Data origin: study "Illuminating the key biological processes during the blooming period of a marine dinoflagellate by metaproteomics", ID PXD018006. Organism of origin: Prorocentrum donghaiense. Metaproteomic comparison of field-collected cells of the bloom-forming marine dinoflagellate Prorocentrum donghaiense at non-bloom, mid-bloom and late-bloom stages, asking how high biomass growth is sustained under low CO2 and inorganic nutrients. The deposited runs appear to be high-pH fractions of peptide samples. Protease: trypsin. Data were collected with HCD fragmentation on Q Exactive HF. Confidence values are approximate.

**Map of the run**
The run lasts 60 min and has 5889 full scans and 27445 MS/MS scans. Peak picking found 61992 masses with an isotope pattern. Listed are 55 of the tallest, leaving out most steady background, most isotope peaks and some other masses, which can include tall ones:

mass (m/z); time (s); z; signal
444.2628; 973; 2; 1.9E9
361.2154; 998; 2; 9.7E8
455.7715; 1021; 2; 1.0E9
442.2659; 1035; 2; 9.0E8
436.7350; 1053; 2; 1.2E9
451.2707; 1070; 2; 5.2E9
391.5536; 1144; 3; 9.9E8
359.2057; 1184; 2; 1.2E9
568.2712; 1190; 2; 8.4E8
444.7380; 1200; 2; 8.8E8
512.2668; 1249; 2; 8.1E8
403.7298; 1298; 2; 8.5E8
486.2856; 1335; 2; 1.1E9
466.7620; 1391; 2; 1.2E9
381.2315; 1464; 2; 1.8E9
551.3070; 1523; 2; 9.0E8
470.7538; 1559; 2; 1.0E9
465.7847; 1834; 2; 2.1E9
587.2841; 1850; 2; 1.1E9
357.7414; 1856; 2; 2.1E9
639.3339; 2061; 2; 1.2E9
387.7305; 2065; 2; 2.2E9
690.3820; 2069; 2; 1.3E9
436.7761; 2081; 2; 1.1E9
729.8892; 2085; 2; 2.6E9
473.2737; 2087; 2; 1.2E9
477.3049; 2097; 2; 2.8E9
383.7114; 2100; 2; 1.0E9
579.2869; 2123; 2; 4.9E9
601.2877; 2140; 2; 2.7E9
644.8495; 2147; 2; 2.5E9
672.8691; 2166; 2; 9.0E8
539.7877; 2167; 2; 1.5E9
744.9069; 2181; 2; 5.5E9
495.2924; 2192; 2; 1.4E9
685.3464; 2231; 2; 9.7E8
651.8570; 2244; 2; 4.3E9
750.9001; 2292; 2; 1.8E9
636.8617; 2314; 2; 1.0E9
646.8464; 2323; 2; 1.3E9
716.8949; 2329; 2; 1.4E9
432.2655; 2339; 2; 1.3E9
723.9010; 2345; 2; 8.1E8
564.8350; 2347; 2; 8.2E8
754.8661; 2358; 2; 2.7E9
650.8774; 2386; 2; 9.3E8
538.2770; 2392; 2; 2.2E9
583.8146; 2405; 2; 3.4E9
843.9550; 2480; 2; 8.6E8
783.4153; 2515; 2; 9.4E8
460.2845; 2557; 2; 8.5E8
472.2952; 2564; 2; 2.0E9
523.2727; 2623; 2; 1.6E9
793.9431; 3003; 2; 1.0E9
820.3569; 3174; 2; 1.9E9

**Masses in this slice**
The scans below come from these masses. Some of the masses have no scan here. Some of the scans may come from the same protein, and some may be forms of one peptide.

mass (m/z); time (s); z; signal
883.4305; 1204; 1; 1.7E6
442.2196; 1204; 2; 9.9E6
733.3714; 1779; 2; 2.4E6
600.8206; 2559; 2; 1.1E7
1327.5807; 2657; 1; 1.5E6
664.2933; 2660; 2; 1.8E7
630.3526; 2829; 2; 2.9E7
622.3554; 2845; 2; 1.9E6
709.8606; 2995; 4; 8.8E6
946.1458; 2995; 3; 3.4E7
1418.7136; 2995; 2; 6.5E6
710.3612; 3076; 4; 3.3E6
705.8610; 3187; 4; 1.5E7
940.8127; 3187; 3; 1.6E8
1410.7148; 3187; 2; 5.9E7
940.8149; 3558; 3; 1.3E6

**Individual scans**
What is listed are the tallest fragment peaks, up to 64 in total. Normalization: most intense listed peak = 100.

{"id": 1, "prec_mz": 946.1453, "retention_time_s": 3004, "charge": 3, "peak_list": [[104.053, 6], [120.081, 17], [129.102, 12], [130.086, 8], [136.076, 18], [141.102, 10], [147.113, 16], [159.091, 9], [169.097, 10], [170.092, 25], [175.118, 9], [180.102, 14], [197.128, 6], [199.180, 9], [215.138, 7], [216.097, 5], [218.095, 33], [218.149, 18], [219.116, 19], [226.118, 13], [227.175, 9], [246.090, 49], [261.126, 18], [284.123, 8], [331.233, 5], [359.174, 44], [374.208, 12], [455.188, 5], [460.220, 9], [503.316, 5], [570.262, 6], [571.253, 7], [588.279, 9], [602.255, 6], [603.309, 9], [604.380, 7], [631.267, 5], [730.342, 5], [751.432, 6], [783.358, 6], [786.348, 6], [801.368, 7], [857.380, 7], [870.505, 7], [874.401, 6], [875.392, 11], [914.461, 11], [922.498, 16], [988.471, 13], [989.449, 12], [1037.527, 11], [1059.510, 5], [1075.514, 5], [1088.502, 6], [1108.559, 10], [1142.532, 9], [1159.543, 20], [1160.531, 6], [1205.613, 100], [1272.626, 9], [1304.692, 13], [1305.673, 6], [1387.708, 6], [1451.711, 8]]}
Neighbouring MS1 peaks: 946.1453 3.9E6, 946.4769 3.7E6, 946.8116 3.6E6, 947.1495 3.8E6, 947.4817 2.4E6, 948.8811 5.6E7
Peak identities: 1205.613: y12; 246.090: b2; 359.174: b3; 218.095: a2; 1159.543: b12; 261.126: internal IM(ox); 218.149: y2; 120.081: Imm-F; 922.498: y9; 147.113: y1; 1304.692: y13; 129.102: y1-H2O; 374.208: internal LIM(ox); 1037.527: y10; 1108.559: y11; 141.102: internal PA-CO; 169.097: internal PA; 460.220: b4; 588.279: b6; 199.180: internal LI-CO; 227.175: internal LI; 1272.626: b13; 603.309: y12++; 130.086: y1-NH3; 284.123: internal PAD; 1451.711: y14; 215.138: internal IT; 571.253: b6-NH3; 857.380: b9-NH3; 197.128: internal VP; 104.053: Imm-M; 751.432: y7; 570.262: b6-H2O; 874.401: b9; 602.255: internal PADGNF; 1088.502: b11; 786.348: b8-NH3; 455.188: internal PADGN; 503.316: y5; 216.097: internal SQ; 331.233: y3
What it could be:
* NMITGASQADVALIM(ox)VPADGNFTTAIAK 0.99
Source protein: Tr-type G domain-containing protein (PCOR1329_LOCUS42664, A0ABN9TWG1, Prorocentrum cordatum)

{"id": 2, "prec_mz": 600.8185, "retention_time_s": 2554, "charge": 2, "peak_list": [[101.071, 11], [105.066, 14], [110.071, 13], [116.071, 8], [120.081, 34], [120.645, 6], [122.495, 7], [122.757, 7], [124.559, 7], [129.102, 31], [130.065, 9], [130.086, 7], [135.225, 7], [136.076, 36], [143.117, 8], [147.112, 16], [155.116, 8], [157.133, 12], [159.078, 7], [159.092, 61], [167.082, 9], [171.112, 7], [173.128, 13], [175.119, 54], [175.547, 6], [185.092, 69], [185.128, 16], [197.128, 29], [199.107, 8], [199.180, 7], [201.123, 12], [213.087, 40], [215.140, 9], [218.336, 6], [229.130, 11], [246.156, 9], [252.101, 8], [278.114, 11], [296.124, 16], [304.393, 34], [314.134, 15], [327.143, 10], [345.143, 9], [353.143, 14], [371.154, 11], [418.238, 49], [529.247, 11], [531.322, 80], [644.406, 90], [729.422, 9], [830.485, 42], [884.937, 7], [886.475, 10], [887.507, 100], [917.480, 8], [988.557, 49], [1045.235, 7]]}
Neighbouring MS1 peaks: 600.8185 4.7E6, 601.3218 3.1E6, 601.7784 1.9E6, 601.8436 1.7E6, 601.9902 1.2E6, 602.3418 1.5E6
Peak identities: 887.507: y8; 644.406: y6; 531.322: y5; 185.092: a2; 159.092: Imm-W; 175.119: y1; 988.557: y9; 418.238: y4; 830.485: y7; 213.087: b2; 185.128: internal IA; 296.124: b3-H2O; 314.134: b3; 353.143: b4-H2O; 157.133: internal IA-CO; 371.154: b4; 229.130: y2-NH3; 246.156: y2; 199.107: internal PT; 171.112: internal PT-CO
What it could be:
* DPTGWLIATAR 0.90
Source protein: Uncharacterized protein (PCOR1329_LOCUS80285, A0ABN9XZE8, Prorocentrum cordatum)

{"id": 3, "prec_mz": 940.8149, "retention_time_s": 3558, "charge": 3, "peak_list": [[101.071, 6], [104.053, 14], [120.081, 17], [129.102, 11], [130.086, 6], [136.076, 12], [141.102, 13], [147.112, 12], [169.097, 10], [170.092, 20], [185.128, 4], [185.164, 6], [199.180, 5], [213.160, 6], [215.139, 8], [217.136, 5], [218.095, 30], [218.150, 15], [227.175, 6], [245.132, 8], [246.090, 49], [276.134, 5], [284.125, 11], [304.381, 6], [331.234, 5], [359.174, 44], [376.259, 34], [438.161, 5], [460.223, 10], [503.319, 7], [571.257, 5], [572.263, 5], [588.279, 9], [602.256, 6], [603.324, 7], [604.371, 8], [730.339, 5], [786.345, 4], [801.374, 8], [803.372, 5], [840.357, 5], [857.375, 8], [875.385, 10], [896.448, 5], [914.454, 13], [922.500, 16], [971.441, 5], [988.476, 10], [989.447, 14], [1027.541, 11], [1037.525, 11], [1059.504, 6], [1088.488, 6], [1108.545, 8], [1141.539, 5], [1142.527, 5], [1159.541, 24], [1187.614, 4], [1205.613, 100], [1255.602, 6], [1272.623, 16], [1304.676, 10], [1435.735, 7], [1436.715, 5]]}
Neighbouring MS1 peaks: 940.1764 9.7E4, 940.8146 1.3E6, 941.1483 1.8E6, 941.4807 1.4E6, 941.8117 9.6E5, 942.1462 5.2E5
Against scan 1, this peptide measures about 15.99 Da lighter. Recurring here: scan 1's y1, y2, y3, y5, y9, y10, y12 and y13. Shifted by that mass: that scan's y14 to 1435.735.
Peak identities: 1205.613: y12; 246.090: b2; 359.174: b3; 218.095: a2; 1159.541: b12; 120.081: Imm-F; 1272.623: b13; 922.500: y9; 218.150: y2; 104.053: Imm-M; 141.102: internal PA-CO; 147.112: y1; 1037.525: y10; 129.102: y1-H2O; 284.125: internal PAD; 460.223: b4; 1304.676: y13; 169.097: internal PA; 588.279: b6; 245.132: internal MI; 215.139: internal IT; 604.371: y6; 857.375: b9-NH3; 1435.735: y14; 503.319: y5; 1255.602: b13-NH3; 227.175: internal LI; 130.086: y1-NH3; 602.256: internal PADGNF; 101.071: Imm-Q; 199.180: internal LI-CO; 803.372: b8; 1141.539: b12-H2O; 331.234: y3; 217.136: internal MI-CO; 571.257: b6-NH3; 185.128: internal AL; 1187.614: y12-H2O; 786.345: b8-NH3
What it could be:
* NMITGASQADVALIMVPADGNFTTAIAK 0.99
Source protein: Tr-type G domain-containing protein (PCOR1329_LOCUS42664, A0ABN9TWG1, Prorocentrum cordatum)

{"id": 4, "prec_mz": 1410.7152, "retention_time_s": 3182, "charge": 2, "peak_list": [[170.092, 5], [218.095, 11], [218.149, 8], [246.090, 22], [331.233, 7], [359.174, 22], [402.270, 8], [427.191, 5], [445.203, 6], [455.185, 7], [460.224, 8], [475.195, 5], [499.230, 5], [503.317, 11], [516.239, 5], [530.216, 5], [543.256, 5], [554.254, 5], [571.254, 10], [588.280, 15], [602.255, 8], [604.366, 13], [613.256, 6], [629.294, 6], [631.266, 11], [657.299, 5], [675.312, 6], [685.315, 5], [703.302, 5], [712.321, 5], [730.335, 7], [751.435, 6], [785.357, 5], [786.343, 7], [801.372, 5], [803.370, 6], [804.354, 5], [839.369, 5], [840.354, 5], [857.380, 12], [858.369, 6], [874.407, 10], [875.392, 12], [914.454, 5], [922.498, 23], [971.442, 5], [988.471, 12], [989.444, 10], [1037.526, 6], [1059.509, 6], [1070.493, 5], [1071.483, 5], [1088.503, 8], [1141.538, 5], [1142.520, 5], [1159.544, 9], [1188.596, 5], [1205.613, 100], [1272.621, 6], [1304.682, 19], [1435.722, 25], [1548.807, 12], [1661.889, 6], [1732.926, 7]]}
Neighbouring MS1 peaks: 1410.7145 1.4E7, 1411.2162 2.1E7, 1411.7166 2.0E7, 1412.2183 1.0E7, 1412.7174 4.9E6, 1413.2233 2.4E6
The same neutral mass as scan 3, at another charge, but 6 min earlier. Recurring here: scan 3's y3, y5, y6, y9, y10, y12, y13 and y14.
Peak identities: 1205.613: y12; 1435.722: y14; 922.498: y9; 246.090: b2; 359.174: b3; 1304.682: y13; 588.280: b6; 604.366: y6; 1548.807: y15; 857.380: b9-NH3; 218.095: a2; 503.317: y5; 571.254: b6-NH3; 874.407: b9; 1159.544: b12; 1088.503: b11; 460.224: b4; 218.149: y2; 602.255: internal PADGNF; 402.270: y4; 331.233: y3; 455.185: internal PADGN; 786.343: b8-NH3; 1732.926: y17; 1661.889: y16; 751.435: y7; 675.312: b7; 803.370: b8; 1272.621: b13; 1037.526: y10; 499.230: b5-H2O; 1142.520: b12-NH3; 657.299: b7-H2O; 785.357: b8-H2O; 1188.596: y12-NH3; 1141.538: b12-H2O; 1071.483: b11-NH3; 1070.493: b11-H2O
What it could be:
* NMITGASQADVALIMVPADGNFTTAIAK 0.99
Source protein: Tr-type G domain-containing protein (PCOR1329_LOCUS42664, A0ABN9TWG1, Prorocentrum cordatum)

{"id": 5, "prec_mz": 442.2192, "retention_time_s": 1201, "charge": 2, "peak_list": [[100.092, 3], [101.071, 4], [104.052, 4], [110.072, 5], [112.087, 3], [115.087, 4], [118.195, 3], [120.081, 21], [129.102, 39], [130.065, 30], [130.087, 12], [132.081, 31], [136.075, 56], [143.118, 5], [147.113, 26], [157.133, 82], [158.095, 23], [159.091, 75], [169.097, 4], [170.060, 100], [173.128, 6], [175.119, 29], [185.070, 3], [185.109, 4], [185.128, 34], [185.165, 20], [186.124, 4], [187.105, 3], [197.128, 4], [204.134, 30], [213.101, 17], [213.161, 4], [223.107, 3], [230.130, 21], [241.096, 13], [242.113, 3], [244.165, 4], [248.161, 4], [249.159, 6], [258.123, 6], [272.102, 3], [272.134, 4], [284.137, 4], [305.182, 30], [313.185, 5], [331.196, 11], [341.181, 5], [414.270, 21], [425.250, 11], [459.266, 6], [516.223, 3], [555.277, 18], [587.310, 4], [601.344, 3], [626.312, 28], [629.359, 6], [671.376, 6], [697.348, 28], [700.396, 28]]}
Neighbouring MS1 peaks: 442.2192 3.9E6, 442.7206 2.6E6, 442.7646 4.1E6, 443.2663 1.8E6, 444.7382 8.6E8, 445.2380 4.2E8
Peak identities: 159.091: Imm-W; 136.075: Imm-Y; 129.102: y1-H2O; 204.134: y2; 305.182: y3; 626.312: y6; 697.348: y7; 147.113: y1; 230.130: a2; 555.277: y5; 130.087: y1-NH3; 258.123: b2; 186.124: y2-H2O; 187.105: y2-NH3
What it could be:
* WAASYTGK 0.99
Source protein: Uncharacterized protein (PCOR1329_LOCUS68227, A0ABN9WPG0, Prorocentrum cordatum)

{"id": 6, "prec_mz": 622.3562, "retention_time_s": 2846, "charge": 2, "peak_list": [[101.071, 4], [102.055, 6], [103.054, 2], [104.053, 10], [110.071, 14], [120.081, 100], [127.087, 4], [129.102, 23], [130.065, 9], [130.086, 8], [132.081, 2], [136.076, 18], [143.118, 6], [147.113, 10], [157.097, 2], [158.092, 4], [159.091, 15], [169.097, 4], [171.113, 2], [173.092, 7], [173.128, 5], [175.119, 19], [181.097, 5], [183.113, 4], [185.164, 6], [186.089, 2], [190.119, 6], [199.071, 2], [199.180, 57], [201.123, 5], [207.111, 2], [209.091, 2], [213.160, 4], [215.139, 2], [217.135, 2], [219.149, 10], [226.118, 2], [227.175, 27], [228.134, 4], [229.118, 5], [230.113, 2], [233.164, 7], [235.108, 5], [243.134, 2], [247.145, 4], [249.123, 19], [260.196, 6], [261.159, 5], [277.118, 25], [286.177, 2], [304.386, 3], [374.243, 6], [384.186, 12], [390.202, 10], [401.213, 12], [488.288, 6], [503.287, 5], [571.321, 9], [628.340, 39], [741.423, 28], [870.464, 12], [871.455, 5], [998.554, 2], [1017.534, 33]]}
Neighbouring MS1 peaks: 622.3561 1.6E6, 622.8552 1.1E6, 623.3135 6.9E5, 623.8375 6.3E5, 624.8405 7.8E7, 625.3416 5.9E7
Peak identities: 120.081: Imm-F; 199.180: a2; 628.340: y6; 1017.534: y9; 741.423: y7; 227.175: b2; 277.118: internal FE; 175.119: y1; 249.123: internal FE-CO; 870.464: y8; 401.213: y3; 384.186: y3-NH3; 390.202: internal IFE; 571.321: y5; 233.164: internal IF-CO; 102.055: Imm-E; 143.118: internal LG-CO; 374.243: b3; 261.159: internal IF; 503.287: b4; 228.134: internal LGG; 158.092: y1-NH3; 215.139: internal EL-CO; 171.113: internal LG; 243.134: internal EL
What it could be:
* LIFELGGLPER 0.60
* LLFELGGLPER 0.40
Source protein: Tr-type G domain-containing protein (PCOR1329_LOCUS42664, A0ABN9TWG1, Prorocentrum cordatum)

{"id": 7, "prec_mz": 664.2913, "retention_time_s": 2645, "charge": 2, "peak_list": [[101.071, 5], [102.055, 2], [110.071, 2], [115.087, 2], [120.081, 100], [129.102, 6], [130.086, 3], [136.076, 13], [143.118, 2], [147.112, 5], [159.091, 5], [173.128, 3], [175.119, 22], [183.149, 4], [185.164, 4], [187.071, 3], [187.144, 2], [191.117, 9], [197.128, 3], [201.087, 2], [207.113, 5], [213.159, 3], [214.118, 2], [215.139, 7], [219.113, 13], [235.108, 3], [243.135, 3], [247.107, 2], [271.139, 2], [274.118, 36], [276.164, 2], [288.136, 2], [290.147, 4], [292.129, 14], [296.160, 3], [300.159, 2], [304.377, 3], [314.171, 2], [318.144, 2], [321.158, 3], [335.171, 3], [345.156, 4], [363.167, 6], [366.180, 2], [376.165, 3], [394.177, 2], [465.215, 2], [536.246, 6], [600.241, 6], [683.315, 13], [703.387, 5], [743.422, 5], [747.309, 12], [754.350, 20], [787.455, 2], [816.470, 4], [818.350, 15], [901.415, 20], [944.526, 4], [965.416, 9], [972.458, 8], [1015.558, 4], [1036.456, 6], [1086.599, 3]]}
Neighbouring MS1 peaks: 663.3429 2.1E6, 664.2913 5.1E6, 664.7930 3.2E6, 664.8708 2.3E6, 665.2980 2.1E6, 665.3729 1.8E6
Peak identities: 120.081: Imm-F; 274.118: b3-H2O; 175.119: y1; 901.415: y7-CH4SO; 754.350: y6-CH4SO; 818.350: y6; 292.129: b3; 219.113: internal FA; 683.315: y5-CH4SO; 136.076: Imm-Y; 747.309: y5; 191.117: internal FA-CO; 965.416: y7; 972.458: y8-CH4SO; 363.167: b4; 536.246: y4-CH4SO; 1036.456: y8; 600.241: y4; 207.113: internal SF-CO; 345.156: b4-H2O; 290.147: y2; 235.108: internal SF; 335.171: a4; 366.180: internal FAF
What it could be:
* GSFAFAFYM(ox)DR 0.99
Source protein: Tr-type G domain-containing protein (PCOR1329_LOCUS42664, A0ABN9TWG1, Prorocentrum cordatum)

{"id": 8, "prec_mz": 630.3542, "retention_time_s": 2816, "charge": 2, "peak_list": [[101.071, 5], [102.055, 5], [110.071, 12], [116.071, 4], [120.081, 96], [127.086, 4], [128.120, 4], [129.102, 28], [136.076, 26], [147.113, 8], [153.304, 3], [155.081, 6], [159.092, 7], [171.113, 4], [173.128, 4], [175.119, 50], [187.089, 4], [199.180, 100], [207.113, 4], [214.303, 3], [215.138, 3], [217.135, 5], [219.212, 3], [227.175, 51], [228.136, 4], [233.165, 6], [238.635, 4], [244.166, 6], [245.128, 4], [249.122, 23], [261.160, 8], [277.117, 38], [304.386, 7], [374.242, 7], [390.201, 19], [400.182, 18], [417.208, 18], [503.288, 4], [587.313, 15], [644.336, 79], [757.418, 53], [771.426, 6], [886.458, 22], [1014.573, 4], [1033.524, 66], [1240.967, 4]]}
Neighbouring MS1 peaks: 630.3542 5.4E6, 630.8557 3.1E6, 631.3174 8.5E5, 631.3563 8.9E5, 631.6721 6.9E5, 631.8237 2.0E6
Peak identities: 199.180: a2; 120.081: Imm-F; 644.336: y6; 1033.524: y9; 757.418: y7; 227.175: b2; 175.119: y1; 277.117: internal FE; 249.122: internal FE-CO; 886.458: y8; 390.201: internal IFE; 417.208: y3; 400.182: y3-NH3; 587.313: y5; 261.160: internal IF; 374.242: b3; 233.165: internal IF-CO; 102.055: Imm-E; 503.288: b4; 171.113: internal LG
What it could be:
* LIFELGGLP(ox)ER 0.50
* LLFELGGLP(ox)ER 0.25
Source protein: Tr-type G domain-containing protein (PCOR1329_LOCUS42664, A0ABN9TWG1, Prorocentrum cordatum), if the peptide is right

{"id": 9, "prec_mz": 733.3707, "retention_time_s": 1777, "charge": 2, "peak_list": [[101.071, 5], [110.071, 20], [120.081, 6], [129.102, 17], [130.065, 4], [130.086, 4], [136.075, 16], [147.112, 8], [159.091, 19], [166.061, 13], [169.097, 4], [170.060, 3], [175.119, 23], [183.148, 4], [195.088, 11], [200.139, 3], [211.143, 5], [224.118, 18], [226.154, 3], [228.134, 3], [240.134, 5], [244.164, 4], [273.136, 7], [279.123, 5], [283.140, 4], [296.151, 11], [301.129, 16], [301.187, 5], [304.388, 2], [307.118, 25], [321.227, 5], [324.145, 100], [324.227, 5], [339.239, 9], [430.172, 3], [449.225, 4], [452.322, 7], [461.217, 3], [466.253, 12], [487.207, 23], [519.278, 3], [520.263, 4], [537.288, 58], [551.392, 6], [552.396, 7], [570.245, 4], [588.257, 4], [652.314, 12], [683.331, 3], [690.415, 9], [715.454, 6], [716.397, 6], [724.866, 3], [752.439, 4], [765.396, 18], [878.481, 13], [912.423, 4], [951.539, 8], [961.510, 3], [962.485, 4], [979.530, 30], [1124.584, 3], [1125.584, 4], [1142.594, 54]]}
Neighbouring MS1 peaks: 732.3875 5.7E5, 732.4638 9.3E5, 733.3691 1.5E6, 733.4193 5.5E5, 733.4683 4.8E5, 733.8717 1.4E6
Peak identities: -
What it could be: no peptide assigned

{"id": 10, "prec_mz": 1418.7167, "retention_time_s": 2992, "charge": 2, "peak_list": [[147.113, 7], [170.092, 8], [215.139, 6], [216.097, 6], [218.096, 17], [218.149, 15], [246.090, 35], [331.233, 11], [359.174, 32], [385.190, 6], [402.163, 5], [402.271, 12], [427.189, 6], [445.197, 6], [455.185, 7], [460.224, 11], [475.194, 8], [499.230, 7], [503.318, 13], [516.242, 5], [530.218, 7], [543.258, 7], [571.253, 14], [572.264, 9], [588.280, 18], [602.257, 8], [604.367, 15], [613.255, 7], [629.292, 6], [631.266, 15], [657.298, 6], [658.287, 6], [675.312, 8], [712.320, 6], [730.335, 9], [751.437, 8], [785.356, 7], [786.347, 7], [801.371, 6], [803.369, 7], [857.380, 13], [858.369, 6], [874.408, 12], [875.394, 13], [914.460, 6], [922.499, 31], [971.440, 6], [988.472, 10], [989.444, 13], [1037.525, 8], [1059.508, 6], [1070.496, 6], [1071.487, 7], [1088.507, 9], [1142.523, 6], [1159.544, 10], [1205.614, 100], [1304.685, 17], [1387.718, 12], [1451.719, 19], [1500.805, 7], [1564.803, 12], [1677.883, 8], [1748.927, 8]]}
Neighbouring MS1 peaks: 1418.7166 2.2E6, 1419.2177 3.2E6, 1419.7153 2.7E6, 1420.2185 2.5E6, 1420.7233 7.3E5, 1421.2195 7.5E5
Same neutral mass as scan 1, in a different charge state and at about the same time. Shared peaks include that scan's y3, y5, y7, y9, y10, y12, y13 and y14.
Peak identities: 1205.614: y12; 246.090: b2; 359.174: b3; 922.499: y9; 1451.719: y14; 588.280: b6; 1304.685: y13; 218.096: a2; 218.149: y2; 604.367: y6; 571.253: b6-NH3; 989.444: b10; 503.318: y5; 857.380: b9-NH3; 1387.718: y14-CH4SO; 874.408: b9; 402.271: y4; 1564.803: y15; 331.233: y3; 460.224: b4; 1159.544: b12; 1088.507: b11; 602.257: internal PADGNF; 751.437: y7; 1037.525: y10; 1748.927: y17; 675.312: b7; 1677.883: y16; 786.347: b8-NH3; 785.356: b8-H2O; 499.230: b5-H2O; 1500.805: y15-CH4SO; 803.369: b8; 455.185: internal PADGN; 147.113: y1; 657.298: b7-H2O; 215.139: internal IT; 1142.523: b12-NH3; 216.097: internal SQ; 1070.496: b11-H2O; 658.287: b7-NH3; 402.163: internal SQAD
What it could be:
* NMITGASQADVALIM(ox)VPADGNFTTAIAK 0.99
Source protein: Tr-type G domain-containing protein (PCOR1329_LOCUS42664, A0ABN9TWG1, Prorocentrum cordatum)

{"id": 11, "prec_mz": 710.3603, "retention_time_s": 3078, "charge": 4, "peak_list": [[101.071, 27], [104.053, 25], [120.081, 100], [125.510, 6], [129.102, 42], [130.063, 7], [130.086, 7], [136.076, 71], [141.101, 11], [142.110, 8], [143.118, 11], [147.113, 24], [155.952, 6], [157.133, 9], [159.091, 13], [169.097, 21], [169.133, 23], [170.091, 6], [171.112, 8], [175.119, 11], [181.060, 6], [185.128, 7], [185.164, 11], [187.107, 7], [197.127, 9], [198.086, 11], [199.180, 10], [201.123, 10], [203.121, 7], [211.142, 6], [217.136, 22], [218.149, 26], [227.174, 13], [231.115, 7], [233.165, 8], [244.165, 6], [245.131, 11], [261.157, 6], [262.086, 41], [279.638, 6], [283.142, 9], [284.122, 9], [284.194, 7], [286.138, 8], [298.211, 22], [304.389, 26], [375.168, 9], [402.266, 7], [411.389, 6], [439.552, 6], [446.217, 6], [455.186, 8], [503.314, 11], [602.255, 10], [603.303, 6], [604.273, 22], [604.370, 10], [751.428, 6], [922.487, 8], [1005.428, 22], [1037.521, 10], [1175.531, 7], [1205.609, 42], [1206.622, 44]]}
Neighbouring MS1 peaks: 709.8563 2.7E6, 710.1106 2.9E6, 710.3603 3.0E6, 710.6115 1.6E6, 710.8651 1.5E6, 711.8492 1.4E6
Peak identities: 120.081: Imm-F; 1206.622: y12 iso1; 129.102: y1-H2O; 1205.609: y12; 262.086: b2; 101.071: Imm-Q; 218.149: y2; 104.053: Imm-M; 147.113: y1; 604.273: b6; 298.211: internal ALI; 1005.428: b10; 198.086: b2-CH4SO; 503.314: y5; 602.255: internal PADGNF; 1037.521: y10; 201.123: y2-NH3; 604.370: y6; 284.122: internal PAD; 375.168: b3; 286.138: internal ADV; 455.186: internal PADGN; 922.487: y9; 284.194: internal VAL; 1175.531: b12; 130.086: y1-NH3; 402.266: y4; 751.428: y7; 603.303: y12++
What it could be:
* NM(ox)ITGASQADVALIMVPADGNFTTAIAK via the M+2 peak 0.99
Source protein: Tr-type G domain-containing protein (PCOR1329_LOCUS42664, A0ABN9TWG1, Prorocentrum cordatum)

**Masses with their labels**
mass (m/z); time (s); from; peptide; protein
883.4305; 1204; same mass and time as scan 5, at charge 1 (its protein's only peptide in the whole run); WAASYTGK; Uncharacterized protein (A0ABN9WPG0) (rests on one peptide)
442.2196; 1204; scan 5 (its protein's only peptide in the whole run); WAASYTGK; Uncharacterized protein (A0ABN9WPG0) (rests on one peptide)
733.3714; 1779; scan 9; unassigned; -
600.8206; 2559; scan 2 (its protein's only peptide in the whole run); DPTGWLIATAR; Uncharacterized protein (A0ABN9XZE8) (rests on one peptide)
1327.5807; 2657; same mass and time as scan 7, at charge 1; GSFAFAFYM(ox)DR; Tr-type G domain-containing protein (A0ABN9TWG1)
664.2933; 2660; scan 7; GSFAFAFYM(ox)DR; Tr-type G domain-containing protein (A0ABN9TWG1)
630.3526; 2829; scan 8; LIFELGGLP(ox)ER (only a guess); Tr-type G domain-containing protein (A0ABN9TWG1), if the peptide is right
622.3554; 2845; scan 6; LIFELGGLPER (I or L uncertain); Tr-type G domain-containing protein (A0ABN9TWG1)
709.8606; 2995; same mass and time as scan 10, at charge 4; NMITGASQADVALIM(ox)VPADGNFTTAIAK; Tr-type G domain-containing protein (A0ABN9TWG1)
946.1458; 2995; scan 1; NMITGASQADVALIM(ox)VPADGNFTTAIAK; Tr-type G domain-containing protein (A0ABN9TWG1)
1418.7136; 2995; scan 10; NMITGASQADVALIM(ox)VPADGNFTTAIAK; Tr-type G domain-containing protein (A0ABN9TWG1)
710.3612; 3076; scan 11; NM(ox)ITGASQADVALIMVPADGNFTTAIAK via the M+2 peak; Tr-type G domain-containing protein (A0ABN9TWG1)
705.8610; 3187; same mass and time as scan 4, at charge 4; NMITGASQADVALIMVPADGNFTTAIAK; Tr-type G domain-containing protein (A0ABN9TWG1)
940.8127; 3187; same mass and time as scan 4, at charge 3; NMITGASQADVALIMVPADGNFTTAIAK; Tr-type G domain-containing protein (A0ABN9TWG1)
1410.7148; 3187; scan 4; NMITGASQADVALIMVPADGNFTTAIAK; Tr-type G domain-containing protein (A0ABN9TWG1)
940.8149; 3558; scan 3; NMITGASQADVALIMVPADGNFTTAIAK; Tr-type G domain-containing protein (A0ABN9TWG1)

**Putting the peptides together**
- Scans 1, 3, 4, 6, 7, 10 and 11: 3 peptides of Tr-type G domain-containing protein (PCOR1329_LOCUS42664, A0ABN9TWG1, Prorocentrum cordatum). These scans cover residues 514-524, 539-549 and 588-615 of its 2461 residues. Scan 8 may belong here too.